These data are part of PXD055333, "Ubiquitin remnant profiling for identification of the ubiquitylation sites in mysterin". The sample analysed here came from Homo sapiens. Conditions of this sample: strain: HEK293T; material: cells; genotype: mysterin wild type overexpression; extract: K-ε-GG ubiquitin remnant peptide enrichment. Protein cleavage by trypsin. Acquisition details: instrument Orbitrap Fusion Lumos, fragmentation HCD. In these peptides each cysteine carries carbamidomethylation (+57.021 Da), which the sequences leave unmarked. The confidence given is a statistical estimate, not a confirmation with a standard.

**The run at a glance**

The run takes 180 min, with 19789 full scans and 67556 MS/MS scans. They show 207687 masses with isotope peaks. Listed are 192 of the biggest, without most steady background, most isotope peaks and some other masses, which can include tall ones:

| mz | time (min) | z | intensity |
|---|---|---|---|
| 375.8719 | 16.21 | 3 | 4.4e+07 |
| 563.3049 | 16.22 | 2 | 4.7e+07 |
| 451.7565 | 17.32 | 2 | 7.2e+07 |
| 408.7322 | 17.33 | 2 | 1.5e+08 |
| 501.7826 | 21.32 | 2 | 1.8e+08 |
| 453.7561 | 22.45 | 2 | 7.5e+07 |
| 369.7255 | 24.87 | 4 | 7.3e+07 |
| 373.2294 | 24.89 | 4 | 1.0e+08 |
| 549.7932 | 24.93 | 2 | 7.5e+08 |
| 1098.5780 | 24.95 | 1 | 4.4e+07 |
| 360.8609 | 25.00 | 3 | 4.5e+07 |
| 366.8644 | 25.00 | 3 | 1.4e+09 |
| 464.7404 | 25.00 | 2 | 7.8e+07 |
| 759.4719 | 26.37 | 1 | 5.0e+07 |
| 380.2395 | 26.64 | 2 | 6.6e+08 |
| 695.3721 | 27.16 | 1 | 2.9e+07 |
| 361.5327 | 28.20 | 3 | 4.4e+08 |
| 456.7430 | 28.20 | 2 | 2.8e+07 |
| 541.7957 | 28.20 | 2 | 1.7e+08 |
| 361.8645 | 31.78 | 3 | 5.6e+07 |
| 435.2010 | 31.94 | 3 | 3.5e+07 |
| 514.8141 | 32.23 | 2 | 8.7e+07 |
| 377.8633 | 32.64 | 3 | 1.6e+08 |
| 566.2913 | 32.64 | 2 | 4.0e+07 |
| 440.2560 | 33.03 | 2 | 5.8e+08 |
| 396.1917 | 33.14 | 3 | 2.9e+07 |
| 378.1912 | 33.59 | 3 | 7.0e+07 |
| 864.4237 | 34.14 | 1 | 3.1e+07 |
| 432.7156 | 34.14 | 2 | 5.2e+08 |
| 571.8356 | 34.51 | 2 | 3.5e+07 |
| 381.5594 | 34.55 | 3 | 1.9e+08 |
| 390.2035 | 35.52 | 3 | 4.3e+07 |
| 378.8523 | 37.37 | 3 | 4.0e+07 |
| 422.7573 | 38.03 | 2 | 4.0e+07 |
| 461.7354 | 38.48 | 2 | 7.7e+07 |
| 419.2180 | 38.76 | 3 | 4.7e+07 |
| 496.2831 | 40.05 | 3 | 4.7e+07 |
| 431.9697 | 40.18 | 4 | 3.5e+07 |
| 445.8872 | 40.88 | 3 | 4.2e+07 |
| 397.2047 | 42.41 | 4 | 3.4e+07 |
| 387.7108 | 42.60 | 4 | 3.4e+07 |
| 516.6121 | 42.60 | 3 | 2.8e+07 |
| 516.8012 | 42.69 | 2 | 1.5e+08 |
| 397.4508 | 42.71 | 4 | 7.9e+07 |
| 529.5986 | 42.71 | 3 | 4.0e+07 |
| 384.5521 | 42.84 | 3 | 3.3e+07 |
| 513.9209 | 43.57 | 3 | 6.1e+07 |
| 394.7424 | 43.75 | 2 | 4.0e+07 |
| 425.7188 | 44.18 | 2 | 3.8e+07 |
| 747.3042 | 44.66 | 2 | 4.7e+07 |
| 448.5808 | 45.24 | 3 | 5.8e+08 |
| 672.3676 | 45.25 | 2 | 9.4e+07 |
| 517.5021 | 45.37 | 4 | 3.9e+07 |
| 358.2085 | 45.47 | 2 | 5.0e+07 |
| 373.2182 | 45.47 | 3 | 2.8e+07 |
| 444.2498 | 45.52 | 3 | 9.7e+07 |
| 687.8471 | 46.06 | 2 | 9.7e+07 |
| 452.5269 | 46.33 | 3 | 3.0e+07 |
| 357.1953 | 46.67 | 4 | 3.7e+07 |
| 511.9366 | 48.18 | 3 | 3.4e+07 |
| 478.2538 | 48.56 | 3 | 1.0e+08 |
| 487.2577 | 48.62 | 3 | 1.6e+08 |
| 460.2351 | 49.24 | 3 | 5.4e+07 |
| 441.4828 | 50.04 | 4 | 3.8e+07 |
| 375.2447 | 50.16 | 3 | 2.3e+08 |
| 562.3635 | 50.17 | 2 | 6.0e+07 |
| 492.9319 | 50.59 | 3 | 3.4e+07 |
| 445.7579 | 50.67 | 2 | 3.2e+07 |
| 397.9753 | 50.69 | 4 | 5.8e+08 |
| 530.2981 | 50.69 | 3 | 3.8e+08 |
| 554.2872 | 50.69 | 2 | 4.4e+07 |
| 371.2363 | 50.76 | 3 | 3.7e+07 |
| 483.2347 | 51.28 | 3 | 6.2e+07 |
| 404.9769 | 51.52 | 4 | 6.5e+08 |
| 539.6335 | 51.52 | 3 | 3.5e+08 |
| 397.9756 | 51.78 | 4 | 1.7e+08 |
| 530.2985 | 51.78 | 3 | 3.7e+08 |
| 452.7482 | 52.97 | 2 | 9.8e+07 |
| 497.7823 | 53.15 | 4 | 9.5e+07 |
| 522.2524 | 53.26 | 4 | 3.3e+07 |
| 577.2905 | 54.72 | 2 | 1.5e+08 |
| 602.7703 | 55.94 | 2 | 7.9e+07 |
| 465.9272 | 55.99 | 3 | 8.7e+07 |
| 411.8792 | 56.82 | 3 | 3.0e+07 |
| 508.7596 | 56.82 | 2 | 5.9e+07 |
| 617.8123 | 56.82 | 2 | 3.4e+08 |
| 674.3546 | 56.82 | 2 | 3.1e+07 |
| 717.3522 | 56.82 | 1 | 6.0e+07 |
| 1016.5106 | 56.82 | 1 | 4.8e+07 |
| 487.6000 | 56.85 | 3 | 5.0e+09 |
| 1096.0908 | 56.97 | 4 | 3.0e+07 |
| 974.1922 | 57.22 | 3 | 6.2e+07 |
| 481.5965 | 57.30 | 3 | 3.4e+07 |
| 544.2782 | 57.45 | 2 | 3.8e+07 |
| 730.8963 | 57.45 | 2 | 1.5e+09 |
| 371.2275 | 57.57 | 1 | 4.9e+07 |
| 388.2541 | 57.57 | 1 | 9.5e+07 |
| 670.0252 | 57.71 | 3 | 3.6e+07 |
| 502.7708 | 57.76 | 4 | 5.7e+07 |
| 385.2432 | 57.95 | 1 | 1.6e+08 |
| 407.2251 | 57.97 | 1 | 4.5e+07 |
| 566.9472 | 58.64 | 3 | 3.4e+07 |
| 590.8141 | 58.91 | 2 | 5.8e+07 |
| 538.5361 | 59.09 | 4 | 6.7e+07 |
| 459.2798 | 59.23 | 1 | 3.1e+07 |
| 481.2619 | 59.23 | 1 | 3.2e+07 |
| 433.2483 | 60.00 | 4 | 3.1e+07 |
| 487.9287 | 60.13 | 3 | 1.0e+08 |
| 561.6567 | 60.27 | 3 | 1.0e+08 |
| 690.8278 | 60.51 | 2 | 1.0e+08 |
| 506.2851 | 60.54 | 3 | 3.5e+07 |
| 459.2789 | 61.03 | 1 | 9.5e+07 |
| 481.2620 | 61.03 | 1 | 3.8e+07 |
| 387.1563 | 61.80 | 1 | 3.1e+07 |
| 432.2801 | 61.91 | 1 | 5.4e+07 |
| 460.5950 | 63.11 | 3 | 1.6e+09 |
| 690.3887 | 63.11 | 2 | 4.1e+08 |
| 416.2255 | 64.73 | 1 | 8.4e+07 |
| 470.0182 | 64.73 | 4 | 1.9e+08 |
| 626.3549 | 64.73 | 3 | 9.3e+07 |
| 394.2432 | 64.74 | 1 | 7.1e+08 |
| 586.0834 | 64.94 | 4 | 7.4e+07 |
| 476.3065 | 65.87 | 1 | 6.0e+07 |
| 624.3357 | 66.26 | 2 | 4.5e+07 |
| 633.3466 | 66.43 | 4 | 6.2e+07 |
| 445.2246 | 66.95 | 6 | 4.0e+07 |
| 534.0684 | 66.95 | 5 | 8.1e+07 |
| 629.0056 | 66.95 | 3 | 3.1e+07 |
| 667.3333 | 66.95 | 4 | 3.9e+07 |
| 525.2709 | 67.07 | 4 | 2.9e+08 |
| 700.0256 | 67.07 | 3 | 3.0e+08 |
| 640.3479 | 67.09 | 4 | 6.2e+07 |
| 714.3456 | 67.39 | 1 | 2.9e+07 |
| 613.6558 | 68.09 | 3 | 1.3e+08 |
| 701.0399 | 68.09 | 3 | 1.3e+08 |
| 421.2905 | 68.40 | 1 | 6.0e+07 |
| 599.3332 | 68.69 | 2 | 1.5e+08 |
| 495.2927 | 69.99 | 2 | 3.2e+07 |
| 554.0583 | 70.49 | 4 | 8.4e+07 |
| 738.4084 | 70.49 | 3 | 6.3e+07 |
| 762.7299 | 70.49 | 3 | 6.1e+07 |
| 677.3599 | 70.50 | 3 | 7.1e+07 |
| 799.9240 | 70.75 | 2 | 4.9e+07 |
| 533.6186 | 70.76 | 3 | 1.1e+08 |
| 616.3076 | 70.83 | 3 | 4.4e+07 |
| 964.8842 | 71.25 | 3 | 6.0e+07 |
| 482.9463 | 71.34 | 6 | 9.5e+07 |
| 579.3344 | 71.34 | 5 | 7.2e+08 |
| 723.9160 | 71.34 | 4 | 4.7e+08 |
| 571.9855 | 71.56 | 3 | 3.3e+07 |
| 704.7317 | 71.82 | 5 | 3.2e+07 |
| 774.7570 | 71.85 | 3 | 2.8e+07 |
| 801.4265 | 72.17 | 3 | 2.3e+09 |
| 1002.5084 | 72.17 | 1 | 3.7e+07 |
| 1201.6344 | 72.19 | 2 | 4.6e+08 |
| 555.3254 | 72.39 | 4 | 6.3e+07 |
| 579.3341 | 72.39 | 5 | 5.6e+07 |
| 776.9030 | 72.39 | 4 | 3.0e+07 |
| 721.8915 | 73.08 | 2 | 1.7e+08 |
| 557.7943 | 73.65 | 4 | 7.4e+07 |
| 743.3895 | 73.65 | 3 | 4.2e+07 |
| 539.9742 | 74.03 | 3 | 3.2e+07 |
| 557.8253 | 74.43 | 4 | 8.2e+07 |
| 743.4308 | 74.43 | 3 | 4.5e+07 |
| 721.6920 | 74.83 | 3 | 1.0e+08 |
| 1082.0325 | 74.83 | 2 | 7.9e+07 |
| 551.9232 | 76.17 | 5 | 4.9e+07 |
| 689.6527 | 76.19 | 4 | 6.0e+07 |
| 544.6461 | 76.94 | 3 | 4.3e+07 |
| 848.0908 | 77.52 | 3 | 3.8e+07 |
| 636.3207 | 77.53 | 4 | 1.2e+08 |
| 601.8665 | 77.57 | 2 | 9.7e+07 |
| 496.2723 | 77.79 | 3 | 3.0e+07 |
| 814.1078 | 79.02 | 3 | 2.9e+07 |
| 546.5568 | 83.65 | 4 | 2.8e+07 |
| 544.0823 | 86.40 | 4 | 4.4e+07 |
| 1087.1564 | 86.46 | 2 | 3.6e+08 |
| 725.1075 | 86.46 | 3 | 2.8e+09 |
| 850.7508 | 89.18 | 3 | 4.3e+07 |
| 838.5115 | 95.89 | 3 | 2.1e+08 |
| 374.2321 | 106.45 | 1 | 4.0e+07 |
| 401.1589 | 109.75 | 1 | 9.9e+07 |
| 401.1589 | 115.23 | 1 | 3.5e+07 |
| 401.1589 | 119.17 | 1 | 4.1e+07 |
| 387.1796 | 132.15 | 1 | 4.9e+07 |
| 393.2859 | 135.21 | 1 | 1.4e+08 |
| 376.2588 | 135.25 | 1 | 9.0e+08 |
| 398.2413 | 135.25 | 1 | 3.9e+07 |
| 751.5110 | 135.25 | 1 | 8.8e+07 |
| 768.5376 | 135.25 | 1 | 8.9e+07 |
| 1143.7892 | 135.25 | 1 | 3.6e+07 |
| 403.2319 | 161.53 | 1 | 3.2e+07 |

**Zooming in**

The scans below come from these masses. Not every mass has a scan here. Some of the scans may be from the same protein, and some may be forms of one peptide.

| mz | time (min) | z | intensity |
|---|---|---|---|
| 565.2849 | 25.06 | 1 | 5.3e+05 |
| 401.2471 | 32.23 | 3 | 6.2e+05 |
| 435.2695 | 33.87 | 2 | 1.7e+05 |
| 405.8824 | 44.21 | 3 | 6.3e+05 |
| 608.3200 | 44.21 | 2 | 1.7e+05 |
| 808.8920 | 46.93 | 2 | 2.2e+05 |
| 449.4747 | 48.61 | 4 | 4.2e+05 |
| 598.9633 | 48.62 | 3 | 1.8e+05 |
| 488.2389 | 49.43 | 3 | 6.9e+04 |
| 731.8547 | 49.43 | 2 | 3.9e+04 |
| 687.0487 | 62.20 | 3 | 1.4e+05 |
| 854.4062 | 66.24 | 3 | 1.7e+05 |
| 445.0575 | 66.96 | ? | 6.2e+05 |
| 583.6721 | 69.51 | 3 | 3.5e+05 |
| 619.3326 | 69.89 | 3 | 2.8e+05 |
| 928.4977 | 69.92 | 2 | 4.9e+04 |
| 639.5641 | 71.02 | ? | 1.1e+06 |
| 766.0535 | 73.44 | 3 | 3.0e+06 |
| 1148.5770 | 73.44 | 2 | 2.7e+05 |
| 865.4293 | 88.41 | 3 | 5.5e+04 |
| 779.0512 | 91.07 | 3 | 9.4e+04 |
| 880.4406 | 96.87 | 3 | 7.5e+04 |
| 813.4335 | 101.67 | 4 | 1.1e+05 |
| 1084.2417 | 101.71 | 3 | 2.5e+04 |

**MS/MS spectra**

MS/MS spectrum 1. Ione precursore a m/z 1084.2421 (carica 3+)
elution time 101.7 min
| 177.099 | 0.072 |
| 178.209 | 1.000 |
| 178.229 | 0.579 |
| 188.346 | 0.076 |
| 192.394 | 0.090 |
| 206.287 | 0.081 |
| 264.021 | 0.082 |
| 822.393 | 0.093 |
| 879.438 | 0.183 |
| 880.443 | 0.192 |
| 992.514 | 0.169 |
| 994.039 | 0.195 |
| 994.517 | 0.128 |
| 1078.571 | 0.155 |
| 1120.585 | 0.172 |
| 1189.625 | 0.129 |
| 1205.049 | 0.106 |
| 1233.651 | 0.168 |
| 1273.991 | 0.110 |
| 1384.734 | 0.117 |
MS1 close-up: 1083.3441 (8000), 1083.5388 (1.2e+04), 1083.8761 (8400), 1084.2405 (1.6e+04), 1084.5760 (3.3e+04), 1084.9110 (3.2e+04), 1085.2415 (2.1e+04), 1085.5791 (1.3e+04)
Matches:
1. QLFK(gg)ELYIDPSKVDNLLQLGFTAQEAR [low]
Protein: NEDD8 ultimate buster 1 (NUB1, Q9Y5A7), if the peptide is right
Assignments: y8 at 879.438; y8 isotope at 880.443; y9 at 992.514; y18 2+ at 994.039; precursor-NH3 3+ at 1078.571; y10 at 1120.585; y21 2+ at 1189.625; y11 at 1233.651

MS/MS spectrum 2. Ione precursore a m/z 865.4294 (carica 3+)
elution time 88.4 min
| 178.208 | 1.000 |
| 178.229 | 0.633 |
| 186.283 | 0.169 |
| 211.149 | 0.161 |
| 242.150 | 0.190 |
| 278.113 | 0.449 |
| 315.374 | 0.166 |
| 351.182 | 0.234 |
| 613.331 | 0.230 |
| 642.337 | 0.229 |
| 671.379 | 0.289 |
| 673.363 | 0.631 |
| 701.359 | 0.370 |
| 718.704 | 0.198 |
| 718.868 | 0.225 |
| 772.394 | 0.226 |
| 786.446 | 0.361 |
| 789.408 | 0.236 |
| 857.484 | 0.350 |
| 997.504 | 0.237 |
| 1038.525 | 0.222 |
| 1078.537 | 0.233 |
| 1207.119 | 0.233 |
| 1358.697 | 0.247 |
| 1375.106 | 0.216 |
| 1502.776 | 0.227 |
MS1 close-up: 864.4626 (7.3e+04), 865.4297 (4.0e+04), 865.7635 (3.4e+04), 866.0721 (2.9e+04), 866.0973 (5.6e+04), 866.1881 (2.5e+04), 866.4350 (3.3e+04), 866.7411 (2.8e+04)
Matches:
1. YNLQMLEAEGSMK(gg)QALGELQAR [fairly high]
Protein: FAD synthase (FLAD1, Q8NFF5)
Assignments: int. ALG at 242.150; b2 at 278.113; y6 at 673.363; y7 at 786.446; y8 at 857.484; y13 at 1502.776

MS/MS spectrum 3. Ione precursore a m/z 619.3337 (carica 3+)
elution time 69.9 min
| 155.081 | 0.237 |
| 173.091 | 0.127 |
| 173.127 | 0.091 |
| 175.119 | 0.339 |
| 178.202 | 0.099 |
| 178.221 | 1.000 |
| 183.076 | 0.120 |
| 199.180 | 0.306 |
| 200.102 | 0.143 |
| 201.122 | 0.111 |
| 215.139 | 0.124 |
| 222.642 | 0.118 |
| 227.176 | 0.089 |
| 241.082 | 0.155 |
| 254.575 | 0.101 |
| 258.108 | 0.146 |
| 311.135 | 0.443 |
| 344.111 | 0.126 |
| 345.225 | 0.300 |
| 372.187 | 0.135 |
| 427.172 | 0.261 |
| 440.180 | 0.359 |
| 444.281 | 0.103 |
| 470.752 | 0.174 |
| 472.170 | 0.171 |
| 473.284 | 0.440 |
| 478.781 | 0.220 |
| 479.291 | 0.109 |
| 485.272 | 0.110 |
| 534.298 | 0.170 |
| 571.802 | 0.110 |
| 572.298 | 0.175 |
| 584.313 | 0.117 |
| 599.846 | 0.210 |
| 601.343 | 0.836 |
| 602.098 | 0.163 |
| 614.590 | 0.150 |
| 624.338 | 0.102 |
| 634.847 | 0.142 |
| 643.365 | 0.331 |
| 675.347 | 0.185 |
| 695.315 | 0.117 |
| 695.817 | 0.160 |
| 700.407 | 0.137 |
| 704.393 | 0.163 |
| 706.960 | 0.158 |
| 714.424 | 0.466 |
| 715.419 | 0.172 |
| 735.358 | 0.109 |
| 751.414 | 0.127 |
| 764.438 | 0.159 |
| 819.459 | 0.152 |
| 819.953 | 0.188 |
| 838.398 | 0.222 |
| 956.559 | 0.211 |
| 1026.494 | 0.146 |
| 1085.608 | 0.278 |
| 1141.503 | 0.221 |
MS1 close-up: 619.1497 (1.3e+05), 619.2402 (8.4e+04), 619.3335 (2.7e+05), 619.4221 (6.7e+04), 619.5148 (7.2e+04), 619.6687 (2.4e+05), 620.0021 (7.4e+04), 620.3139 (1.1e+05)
Matches:
1. EAQELSLEK(gg)LQQAVR [high]
Protein: TraB domain-containing protein (TRABD, Q9H4I3)
Assignments: a2 at 173.091; int. LS-CO at 173.127; y1 at 175.119; b2-H2O at 183.076; int. AQ at 200.102; int. LS at 201.122; int. QE at 258.108; b3-H2O at 311.135; y3 at 345.225; int. EK(gg) at 372.187; b4-H2O at 440.180; y4 at 473.284; y7 2+ at 478.781; int. LEK(gg) at 485.272; y8-H2O 2+ at 534.298; y5-NH3 at 584.313; y9 2+ at 599.846; y5 at 601.343; y10-NH3 2+ at 634.847; y10 2+ at 643.365; y6 at 714.424; y12 2+ at 764.438; y13-H2O 2+ at 819.459; y13-NH3 2+ at 819.953; y7 at 956.559; y8 at 1085.608

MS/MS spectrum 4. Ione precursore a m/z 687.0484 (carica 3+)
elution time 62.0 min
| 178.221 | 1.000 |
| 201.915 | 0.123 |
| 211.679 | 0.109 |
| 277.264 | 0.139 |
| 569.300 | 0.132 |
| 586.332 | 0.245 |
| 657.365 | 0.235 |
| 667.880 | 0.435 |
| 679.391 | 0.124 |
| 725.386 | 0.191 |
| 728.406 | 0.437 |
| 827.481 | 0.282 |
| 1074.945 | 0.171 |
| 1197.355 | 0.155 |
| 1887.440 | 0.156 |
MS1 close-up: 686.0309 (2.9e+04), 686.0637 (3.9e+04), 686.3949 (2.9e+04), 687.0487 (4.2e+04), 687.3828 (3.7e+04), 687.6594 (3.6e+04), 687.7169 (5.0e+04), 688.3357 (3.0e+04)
Matches:
1. TPQSPTLPPAK(gg)VAAPNLSR [fairly high]
Protein: Coxsackievirus and adenovirus receptor (CXADR, P78310)
Assignments: y5-NH3 at 569.300; y5 at 586.332; y6 at 657.365; y12 2+ at 667.880; b7 at 725.386; y7 at 728.406; y8 at 827.481

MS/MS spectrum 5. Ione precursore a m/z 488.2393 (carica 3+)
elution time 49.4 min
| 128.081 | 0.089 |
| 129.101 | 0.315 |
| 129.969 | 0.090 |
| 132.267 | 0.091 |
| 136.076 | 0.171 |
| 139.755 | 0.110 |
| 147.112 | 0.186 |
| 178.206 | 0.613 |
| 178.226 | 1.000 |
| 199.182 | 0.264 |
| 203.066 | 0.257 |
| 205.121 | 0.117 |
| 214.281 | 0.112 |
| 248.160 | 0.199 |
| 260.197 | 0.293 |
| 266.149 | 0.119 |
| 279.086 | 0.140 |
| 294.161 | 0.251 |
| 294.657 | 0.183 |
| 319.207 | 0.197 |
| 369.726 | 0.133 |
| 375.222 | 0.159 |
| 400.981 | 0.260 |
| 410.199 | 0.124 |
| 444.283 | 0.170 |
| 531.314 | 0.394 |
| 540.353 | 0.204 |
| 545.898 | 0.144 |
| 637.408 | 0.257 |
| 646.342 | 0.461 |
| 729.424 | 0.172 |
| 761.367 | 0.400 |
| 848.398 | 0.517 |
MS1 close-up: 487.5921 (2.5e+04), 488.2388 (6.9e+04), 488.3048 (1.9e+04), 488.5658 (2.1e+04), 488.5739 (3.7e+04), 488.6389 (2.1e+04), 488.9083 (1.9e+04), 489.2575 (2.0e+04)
Matches:
1. GK(gg)DSLSDDGVDLK [high]
Protein: Tyrosine-protein kinase Lyn (LYN, P07948)
Assignments: y1-H2O at 129.101; y1 at 147.112; y2 at 260.197; y3 at 375.222; y5 at 531.314; y6 at 646.342; y7 at 761.367; y8 at 848.398

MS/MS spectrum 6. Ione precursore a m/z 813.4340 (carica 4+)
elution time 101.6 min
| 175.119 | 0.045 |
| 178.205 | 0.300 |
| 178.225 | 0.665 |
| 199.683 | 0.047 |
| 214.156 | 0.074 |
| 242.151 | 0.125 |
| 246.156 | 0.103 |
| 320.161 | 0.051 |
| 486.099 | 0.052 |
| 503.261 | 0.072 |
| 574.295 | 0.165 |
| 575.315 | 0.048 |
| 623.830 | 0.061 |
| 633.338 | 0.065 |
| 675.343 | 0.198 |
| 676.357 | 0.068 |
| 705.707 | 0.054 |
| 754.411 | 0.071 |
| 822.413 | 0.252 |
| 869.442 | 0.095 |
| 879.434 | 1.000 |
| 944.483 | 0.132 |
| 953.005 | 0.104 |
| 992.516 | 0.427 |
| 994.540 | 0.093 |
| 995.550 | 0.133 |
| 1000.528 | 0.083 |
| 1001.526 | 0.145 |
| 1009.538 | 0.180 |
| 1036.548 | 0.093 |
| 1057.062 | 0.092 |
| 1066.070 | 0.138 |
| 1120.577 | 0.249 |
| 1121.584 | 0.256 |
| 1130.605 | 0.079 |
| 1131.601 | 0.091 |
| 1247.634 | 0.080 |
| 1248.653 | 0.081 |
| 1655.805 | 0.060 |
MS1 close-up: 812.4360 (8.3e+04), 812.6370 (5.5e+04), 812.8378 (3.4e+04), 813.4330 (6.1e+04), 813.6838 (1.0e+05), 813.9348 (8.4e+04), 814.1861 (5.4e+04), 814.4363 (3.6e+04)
Matches:
1. QLFK(gg)ELYIDPSKVDNLLQLGFTAQEAR [fairly high]
2. QLFKELYIDPSK(gg)VDNLLQLGFTAQEAR [very low]
Protein: NEDD8 ultimate buster 1 (NUB1, Q9Y5A7)
Assignments (best match): y1 at 175.119; a2 at 214.156; b2 at 242.151; y2 at 246.156; int. FTA at 320.161; y4 at 503.261; y5 at 574.295; b8 2+ at 575.315; b9-H2O 2+ at 623.830; y6 at 675.343; y7 at 822.413; y8 at 879.434; b15-NH3 2+ at 944.483; y9 at 992.516; b16-H2O 2+ at 1000.528; b16 2+ at 1009.538; b7 at 1036.548; b17-H2O 2+ at 1057.062; b17 2+ at 1066.070; y10 at 1120.577; b18-NH3 2+ at 1121.584; b9-NH3 at 1247.634

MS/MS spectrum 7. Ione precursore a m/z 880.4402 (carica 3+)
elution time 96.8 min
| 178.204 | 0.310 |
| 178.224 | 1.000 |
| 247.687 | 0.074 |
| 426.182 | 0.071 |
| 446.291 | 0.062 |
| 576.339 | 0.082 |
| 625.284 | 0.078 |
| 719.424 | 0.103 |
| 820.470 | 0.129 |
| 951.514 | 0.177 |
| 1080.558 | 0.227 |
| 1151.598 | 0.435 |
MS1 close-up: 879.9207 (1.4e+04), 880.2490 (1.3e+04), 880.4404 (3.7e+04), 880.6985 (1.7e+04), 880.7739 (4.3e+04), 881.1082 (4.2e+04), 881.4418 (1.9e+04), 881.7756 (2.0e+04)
Matches:
1. LSDSQK(gg)MPTSWLAEMTSSVISVK [fairly high]
Protein: Coxsackievirus and adenovirus receptor (CXADR, P78310)
Assignments: y4 at 446.291; y7 at 719.424; y8 at 820.470; y9 at 951.514; y10 at 1080.558; y11 at 1151.598

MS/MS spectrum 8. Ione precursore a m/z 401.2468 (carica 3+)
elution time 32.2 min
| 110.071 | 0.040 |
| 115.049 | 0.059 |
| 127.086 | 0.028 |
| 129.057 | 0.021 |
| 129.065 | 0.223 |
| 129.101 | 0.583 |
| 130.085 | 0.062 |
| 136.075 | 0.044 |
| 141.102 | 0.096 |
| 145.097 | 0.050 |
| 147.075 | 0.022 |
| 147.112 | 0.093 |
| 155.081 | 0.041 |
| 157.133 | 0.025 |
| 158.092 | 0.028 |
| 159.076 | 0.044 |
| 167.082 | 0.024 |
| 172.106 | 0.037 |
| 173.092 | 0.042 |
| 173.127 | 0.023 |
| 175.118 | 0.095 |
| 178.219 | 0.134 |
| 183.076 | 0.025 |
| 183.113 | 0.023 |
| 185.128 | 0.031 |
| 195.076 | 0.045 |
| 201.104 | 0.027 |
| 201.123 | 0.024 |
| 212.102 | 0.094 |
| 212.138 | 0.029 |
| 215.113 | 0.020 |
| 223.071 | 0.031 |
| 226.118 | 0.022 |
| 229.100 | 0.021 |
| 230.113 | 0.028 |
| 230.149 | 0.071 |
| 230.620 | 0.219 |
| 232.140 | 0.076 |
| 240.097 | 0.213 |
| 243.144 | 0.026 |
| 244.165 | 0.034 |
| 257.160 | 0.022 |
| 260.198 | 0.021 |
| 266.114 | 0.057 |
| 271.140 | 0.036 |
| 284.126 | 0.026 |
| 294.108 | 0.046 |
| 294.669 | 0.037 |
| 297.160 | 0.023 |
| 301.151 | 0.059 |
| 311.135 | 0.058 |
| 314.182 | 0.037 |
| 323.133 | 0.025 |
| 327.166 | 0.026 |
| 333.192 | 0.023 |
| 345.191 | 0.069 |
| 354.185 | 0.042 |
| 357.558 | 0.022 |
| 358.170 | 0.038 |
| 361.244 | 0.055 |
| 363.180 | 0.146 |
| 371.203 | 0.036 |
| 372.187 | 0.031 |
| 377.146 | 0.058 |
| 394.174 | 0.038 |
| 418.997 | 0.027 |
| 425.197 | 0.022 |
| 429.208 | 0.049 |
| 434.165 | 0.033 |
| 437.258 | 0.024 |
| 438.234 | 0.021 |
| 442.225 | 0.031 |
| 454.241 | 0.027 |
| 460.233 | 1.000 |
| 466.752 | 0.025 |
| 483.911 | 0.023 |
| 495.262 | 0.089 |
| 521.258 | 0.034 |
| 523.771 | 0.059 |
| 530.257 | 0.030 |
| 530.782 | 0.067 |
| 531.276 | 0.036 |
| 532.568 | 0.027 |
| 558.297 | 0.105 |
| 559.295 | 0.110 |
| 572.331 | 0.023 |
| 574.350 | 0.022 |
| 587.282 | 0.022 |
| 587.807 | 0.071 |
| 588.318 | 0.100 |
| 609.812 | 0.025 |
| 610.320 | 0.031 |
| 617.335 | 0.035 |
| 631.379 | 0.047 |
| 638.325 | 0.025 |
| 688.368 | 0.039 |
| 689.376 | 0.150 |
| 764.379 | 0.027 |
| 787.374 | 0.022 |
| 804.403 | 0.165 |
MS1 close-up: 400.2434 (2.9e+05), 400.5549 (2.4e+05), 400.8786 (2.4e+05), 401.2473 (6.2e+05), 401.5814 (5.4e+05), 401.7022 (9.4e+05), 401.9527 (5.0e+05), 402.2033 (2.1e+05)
Matches:
1. K(gg)VTKGNVTIK [medium]
Protein: ADP-ribosylation factor-like protein 8B (ARL8B, Q9NVJ2), if the peptide is right
Assignments: y1-H2O at 129.101; y1-NH3 at 130.085; y1 at 147.112; y2 at 260.198; y3 at 361.244; y5 at 574.350; y6 at 631.379

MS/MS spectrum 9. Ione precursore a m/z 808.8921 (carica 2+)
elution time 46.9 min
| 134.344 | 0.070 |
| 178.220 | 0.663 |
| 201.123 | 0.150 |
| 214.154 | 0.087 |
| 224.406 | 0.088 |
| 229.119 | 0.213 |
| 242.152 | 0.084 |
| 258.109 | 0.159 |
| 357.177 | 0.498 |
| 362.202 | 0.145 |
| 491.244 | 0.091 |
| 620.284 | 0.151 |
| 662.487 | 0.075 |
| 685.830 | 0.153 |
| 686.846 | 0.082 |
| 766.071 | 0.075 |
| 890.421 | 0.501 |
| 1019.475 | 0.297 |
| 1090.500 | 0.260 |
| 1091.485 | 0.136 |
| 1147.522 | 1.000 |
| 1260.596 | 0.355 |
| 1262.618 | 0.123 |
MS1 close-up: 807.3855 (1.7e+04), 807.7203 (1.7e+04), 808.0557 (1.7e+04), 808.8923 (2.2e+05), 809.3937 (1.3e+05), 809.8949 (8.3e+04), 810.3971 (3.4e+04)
Matches:
1. VEQLGAEGNVEESQK [high]
Protein: Putative RNA-binding protein Luc7-like 2 (LUC7L2, Q9Y383)
Assignments: a2 at 201.123; int. QL-CO at 214.154; b2 at 229.119; int. QL at 242.152; int. EQ at 258.109; b3 at 357.177; y3 at 362.202; y4 at 491.244; y5 at 620.284; y13-H2O 2+ at 685.830; y8 at 890.421; y9 at 1019.475; y10 at 1090.500; y11 at 1147.522; y12 at 1260.596

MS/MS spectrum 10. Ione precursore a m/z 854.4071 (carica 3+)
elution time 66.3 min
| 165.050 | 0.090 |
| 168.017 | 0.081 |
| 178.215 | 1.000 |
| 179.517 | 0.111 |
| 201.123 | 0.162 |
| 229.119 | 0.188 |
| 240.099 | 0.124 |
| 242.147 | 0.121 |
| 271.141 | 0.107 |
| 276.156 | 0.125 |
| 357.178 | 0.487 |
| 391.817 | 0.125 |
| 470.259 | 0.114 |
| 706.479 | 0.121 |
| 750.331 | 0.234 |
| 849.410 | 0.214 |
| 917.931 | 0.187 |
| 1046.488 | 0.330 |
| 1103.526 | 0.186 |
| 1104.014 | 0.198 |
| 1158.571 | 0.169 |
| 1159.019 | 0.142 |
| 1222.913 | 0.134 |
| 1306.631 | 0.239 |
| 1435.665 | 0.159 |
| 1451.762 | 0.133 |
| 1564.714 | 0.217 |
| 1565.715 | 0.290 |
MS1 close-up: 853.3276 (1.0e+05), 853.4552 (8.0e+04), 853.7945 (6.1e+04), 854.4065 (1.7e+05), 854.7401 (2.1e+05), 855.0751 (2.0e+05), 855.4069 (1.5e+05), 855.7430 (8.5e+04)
Relative to scan 9, this peptide measures about 944.43 Da heavier. The peaks in common include that scan's b2 and b3. Shifted by that mass: scan 9's y3 to 1306.631 (y10 here), y4 to 1435.665 (y11 here), y5 to 1564.714 (y12 here).
Matches:
1. VEQLGAEGNVEESQK(gg)VMDEVEK [fairly high]
Protein: Putative RNA-binding protein Luc7-like 2 (LUC7L2, Q9Y383)
Assignments: a2 at 201.123; b2 at 229.119; int. GNV at 271.141; y2 at 276.156; b3 at 357.178; b4 at 470.259; y6 at 750.331; y7 at 849.410; y15 2+ at 917.931; y18 2+ at 1046.488; y10 at 1306.631; y11 at 1435.665; y12 at 1564.714; y12 isotope at 1565.715

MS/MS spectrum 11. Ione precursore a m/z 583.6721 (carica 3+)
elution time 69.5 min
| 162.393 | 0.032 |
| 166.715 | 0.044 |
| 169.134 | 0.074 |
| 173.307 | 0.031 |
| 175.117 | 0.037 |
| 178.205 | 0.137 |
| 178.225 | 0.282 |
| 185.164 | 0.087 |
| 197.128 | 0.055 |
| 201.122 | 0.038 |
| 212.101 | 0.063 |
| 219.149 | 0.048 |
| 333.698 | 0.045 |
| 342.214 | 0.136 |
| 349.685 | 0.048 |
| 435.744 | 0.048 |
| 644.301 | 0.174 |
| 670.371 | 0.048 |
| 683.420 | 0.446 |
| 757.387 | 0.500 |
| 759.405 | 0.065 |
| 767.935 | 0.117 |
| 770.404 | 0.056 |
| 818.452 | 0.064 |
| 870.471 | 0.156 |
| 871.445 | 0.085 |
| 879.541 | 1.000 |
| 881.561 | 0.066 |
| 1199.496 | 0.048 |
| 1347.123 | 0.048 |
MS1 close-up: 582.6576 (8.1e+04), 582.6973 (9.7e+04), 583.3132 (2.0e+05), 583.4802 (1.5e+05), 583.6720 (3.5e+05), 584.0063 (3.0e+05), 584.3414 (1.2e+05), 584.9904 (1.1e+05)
Matches:
1. TK(gg)DGQILPVPNVVVR [fairly high]
Protein: Protein RCC2 (RCC2, Q9P258)
Assignments: int. PV-CO at 169.134; y1 at 175.117; int. PV at 197.128; int. PN at 212.101; y6-NH3 2+ at 333.698; y6 2+ at 342.214; b5 at 644.301; y6 at 683.420; b6 at 757.387; b7 at 870.471; y8 at 879.541

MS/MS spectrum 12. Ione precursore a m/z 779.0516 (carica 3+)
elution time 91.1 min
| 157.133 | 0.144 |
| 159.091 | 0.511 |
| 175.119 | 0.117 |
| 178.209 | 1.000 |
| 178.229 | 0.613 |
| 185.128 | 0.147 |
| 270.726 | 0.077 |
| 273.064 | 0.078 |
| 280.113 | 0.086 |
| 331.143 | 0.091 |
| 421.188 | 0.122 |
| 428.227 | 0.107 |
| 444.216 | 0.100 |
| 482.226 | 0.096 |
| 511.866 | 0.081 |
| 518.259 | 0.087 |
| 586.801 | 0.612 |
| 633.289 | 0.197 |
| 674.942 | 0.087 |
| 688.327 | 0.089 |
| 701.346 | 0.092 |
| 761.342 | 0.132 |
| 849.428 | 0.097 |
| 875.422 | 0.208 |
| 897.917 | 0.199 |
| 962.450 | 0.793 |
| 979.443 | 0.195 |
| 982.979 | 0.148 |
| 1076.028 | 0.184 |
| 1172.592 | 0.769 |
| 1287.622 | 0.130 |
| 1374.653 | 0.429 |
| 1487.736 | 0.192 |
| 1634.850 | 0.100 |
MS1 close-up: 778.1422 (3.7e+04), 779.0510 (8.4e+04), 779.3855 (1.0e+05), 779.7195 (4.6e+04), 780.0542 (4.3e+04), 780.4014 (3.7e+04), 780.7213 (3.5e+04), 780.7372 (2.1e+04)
Matches:
1. LAWGLCFLSDPISK(gg)DDVER [high]
Protein: TraB domain-containing protein (TRABD, Q9H4I3)
Assignments: a2 at 157.133; imm(W) at 159.091; y1 at 175.119; b2 at 185.128; int. GLC at 331.143; int. LCF at 421.188; b4 at 428.227; y4 at 518.259; y9 2+ at 586.801; y5 at 633.289; b6 at 701.346; y6 at 875.422; y14 2+ at 897.917; y7 at 962.450; y16 2+ at 982.979; y17 2+ at 1076.028; y9 at 1172.592; y10 at 1287.622; y11 at 1374.653; y12 at 1487.736

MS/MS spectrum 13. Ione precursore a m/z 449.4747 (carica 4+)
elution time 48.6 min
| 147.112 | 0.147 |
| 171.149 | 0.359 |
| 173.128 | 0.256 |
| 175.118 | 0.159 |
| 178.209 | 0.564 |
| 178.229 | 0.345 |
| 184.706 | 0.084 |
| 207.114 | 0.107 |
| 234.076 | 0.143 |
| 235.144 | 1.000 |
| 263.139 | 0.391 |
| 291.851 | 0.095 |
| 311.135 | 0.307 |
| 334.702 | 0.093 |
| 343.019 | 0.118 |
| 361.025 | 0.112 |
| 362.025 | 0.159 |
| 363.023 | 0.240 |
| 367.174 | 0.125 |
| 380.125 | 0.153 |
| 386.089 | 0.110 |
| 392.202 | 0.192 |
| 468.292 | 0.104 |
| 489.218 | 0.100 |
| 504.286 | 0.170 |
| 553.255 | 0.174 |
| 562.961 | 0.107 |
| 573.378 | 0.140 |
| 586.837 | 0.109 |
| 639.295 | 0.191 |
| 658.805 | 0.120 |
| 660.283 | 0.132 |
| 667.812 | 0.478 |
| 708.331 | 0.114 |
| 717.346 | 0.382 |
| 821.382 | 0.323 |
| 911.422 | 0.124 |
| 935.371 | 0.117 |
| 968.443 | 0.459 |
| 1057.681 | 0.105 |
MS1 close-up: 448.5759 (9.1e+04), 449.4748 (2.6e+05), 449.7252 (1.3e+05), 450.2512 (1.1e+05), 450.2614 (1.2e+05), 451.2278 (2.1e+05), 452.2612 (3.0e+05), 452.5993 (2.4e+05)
Matches:
1. VYVVGTAHFSDDSK(gg)R [high]
Protein: TraB domain-containing protein (TRABD, Q9H4I3)
Assignments: y1 at 175.118; y4 3+ at 207.114; a2 at 235.144; b2 at 263.139; int. GTAH at 367.174; y3 at 504.286; y8 2+ at 553.255; y10 2+ at 639.295; y11-H2O 2+ at 658.805; y11 2+ at 667.812; y12-H2O 2+ at 708.331; y12 2+ at 717.346; y6 at 821.382; y7 at 968.443

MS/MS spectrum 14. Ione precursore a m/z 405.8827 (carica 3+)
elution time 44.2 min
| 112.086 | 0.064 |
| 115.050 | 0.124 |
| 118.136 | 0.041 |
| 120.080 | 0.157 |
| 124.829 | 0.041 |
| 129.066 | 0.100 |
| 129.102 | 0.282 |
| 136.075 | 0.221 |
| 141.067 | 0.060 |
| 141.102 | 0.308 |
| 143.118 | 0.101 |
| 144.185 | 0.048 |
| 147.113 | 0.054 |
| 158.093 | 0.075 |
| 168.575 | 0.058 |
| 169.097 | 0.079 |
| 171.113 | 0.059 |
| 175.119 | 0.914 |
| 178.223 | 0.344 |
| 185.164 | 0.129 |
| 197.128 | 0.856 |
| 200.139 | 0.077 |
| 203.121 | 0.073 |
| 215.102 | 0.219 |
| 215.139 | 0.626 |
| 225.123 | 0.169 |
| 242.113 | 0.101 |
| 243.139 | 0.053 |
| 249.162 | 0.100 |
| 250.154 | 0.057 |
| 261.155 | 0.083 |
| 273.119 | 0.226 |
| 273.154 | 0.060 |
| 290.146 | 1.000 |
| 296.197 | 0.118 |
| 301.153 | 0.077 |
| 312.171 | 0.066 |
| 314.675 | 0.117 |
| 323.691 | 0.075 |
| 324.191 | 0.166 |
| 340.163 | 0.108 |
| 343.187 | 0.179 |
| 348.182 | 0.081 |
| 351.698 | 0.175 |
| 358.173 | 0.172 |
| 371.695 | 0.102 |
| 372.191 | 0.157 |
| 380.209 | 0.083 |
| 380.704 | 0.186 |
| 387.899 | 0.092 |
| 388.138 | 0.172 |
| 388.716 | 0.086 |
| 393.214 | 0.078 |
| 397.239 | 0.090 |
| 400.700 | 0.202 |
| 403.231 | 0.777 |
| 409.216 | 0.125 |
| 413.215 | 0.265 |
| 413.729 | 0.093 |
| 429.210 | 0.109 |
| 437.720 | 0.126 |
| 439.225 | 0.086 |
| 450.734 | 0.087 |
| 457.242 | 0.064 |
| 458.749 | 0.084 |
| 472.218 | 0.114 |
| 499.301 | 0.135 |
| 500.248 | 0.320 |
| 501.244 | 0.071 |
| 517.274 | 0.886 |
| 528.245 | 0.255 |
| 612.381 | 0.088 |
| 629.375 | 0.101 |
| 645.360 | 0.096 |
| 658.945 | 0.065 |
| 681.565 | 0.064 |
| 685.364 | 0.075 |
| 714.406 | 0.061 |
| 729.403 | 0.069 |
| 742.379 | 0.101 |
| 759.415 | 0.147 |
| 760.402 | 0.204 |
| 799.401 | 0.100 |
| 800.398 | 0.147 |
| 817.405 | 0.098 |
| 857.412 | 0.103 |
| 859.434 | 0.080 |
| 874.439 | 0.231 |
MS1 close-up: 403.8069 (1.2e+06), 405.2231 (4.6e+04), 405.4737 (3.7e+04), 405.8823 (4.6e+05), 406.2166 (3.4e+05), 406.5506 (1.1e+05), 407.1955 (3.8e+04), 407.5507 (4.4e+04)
Matches:
1. ELVDK(gg)NIDR [high]
Protein: Protein YIF1B (YIF1B, Q5BJH7)
Assignments: imm(R-NH3) at 112.086; y1-NH3 at 158.093; y1 at 175.119; int. VD at 215.102; a2 at 215.139; b2-H2O at 225.123; y2-NH3 at 273.119; y2 at 290.146; b3-H2O at 324.191; int. DK(gg) at 358.173; y5-NH3 2+ at 371.695; y5 2+ at 380.209; y3 at 403.231; y6-NH3 2+ at 429.210; y6 2+ at 437.720; int. VDK(gg) at 457.242; int. DK(gg)N at 472.218; y4-NH3 at 500.248; y4 at 517.274; y5-NH3 at 742.379; y5 at 759.415; y6-NH3 at 857.412; y6 at 874.439

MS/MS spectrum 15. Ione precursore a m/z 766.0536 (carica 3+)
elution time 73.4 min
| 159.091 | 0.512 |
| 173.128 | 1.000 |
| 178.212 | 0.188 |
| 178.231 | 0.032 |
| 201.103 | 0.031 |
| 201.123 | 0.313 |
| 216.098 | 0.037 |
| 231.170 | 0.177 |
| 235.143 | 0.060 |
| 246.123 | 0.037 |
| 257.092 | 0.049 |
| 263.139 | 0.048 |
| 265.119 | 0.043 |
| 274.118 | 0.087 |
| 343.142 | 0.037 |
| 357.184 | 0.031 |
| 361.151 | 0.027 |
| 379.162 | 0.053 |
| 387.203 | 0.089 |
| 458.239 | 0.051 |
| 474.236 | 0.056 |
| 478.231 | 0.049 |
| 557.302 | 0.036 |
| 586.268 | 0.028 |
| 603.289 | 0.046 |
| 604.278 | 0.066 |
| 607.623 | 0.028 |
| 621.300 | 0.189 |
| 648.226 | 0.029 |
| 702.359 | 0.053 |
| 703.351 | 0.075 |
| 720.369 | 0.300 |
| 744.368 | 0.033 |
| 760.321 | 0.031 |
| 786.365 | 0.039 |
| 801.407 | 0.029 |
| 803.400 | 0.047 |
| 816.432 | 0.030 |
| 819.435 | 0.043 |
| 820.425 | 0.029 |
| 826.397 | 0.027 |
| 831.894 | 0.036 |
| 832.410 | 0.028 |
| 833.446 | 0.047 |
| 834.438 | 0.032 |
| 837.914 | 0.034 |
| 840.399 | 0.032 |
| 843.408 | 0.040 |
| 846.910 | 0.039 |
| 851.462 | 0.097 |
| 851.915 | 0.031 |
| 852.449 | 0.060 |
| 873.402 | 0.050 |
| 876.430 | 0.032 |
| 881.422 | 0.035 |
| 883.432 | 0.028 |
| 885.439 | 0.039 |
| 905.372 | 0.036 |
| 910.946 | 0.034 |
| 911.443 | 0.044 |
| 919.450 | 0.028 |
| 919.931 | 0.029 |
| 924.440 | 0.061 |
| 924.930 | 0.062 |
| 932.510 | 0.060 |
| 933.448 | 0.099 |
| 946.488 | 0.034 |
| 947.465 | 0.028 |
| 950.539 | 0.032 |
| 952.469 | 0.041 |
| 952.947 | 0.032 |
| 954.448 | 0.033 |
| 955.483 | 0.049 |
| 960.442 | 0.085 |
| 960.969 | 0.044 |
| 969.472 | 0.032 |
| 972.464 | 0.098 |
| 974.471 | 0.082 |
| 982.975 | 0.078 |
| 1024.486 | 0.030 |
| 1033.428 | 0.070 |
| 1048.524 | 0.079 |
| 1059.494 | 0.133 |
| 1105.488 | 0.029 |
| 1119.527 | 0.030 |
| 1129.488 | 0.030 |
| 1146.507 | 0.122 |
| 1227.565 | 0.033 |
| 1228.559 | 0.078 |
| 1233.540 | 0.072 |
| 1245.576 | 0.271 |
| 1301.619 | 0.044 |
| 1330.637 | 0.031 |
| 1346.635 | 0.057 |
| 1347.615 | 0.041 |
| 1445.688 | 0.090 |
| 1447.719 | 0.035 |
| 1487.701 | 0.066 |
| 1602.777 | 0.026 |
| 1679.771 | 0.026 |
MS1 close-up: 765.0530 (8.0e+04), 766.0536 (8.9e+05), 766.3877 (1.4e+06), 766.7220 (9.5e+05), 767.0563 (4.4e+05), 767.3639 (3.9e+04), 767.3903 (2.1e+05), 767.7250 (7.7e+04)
Matches:
1. TVWSSGDDKEQLVK(gg)NTYVL [fairly high]
Protein: Kunitz-type protease inhibitor 2 (SPINT2, O43291)
Assignments: imm(W) at 159.091; a2 at 173.128; b2 at 201.123; y2 at 231.170; int. WSS-H2O at 343.142; int. WSS at 361.151; int. NTY at 379.162; b3 at 387.203; int. K(gg)NT at 458.239; b4 at 474.236; int. NTYV at 478.231; int. VK(gg)NT at 557.302; int. K(gg)NTY at 621.300; y6-H2O at 833.446; y6-NH3 at 834.438; y6 at 851.462; y7-H2O at 932.510; y16-H2O 2+ at 946.488; y7 at 950.539; y16 2+ at 955.483; b17-H2O 2+ at 1024.486; y17 2+ at 1048.524; b10 at 1105.488; b11 at 1233.540; b12 at 1346.635; b13 at 1445.688

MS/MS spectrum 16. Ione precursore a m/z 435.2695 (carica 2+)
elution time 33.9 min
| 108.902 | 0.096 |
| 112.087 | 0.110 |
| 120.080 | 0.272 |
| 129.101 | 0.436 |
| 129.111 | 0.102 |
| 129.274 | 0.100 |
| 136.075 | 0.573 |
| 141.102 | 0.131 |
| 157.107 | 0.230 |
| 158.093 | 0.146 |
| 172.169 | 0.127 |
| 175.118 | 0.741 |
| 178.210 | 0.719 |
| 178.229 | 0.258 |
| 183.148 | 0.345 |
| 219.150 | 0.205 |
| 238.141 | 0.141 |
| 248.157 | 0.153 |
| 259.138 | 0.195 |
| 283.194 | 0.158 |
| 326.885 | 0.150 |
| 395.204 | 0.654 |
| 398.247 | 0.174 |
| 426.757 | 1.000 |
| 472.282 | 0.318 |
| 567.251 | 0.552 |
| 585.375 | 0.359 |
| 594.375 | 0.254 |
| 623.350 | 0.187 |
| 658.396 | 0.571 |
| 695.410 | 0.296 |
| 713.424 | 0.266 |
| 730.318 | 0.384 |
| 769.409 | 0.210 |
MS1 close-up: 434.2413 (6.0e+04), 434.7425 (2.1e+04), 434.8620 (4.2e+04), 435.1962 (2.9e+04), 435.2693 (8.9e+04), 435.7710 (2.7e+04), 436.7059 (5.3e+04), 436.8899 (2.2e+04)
Matches:
1. RQLPVTR [fairly high]
Protein: F-actin-capping protein subunit alpha-1 (CAPZA1, P52907) (or a close relative)
Assignments: imm(R-NH3) at 112.087; a1 at 129.111; y1-H2O at 157.107; y1-NH3 at 158.093; y1 at 175.118; b4 2+ at 248.157; y2-NH3 at 259.138; b3 at 398.247; precursor-NH3 2+ at 426.757; y4 at 472.282; y5 at 585.375; b5 at 594.375; b6 at 695.410; y6 at 713.424

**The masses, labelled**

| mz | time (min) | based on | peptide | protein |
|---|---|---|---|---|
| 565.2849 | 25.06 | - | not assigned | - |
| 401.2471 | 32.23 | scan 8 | K(gg)VTKGNVTIK (uncertain) | ARL8B, if the peptide is right |
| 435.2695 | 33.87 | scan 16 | RQLPVTR | CAPZA1 (or a close relative) |
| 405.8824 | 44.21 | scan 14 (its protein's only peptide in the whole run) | ELVDK(gg)NIDR | YIF1B (rests on one peptide) |
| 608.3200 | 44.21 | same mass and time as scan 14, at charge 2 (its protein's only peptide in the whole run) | ELVDK(gg)NIDR | YIF1B (rests on one peptide) |
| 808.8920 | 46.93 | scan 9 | VEQLGAEGNVEESQK | LUC7L2 |
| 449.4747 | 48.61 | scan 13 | VYVVGTAHFSDDSK(gg)R | TRABD |
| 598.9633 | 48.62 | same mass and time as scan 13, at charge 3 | VYVVGTAHFSDDSK(gg)R | TRABD |
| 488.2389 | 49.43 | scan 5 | GK(gg)DSLSDDGVDLK | LYN |
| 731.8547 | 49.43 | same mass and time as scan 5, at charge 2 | GK(gg)DSLSDDGVDLK | LYN |
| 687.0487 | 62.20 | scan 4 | TPQSPTLPPAK(gg)VAAPNLSR | CXADR |
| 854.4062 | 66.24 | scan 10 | VEQLGAEGNVEESQK(gg)VMDEVEK | LUC7L2 |
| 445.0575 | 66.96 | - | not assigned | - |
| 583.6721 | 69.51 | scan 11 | TK(gg)DGQILPVPNVVVR | RCC2 |
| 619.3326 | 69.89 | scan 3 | EAQELSLEK(gg)LQQAVR | TRABD |
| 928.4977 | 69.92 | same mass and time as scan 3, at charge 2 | EAQELSLEK(gg)LQQAVR | TRABD |
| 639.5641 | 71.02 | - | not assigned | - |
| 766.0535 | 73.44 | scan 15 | TVWSSGDDKEQLVK(gg)NTYVL | SPINT2 |
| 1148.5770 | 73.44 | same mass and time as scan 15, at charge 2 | TVWSSGDDKEQLVK(gg)NTYVL | SPINT2 |
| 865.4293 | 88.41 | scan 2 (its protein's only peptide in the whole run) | YNLQMLEAEGSMK(gg)QALGELQAR | FLAD1 (rests on one peptide) |
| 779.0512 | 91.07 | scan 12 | LAWGLCFLSDPISK(gg)DDVER | TRABD |
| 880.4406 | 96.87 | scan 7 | LSDSQK(gg)MPTSWLAEMTSSVISVK | CXADR |
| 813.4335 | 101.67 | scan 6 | QLFK(gg)ELYIDPSKVDNLLQLGFTAQEAR (site uncertain) | NUB1 |
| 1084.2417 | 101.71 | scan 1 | QLFK(gg)ELYIDPSKVDNLLQLGFTAQEAR (uncertain) | NUB1, if the peptide is right |

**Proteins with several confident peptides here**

- Scans 3, 12 and 13: 3 peptides of TraB domain-containing protein (TRABD, Q9H4I3). These scans cover residues 75-89, 125-139 and 212-230 of its 376 residues.
- Scans 4 and 7: 2 peptides of Coxsackievirus and adenovirus receptor (CXADR, P78310). These scans cover residues 178-200 and 329-347 of its 365 residues.
- Scans 9 and 10: 2 peptides of Putative RNA-binding protein Luc7-like 2 (LUC7L2, Q9Y383). These scans cover residues 140-161 of its 392 residues.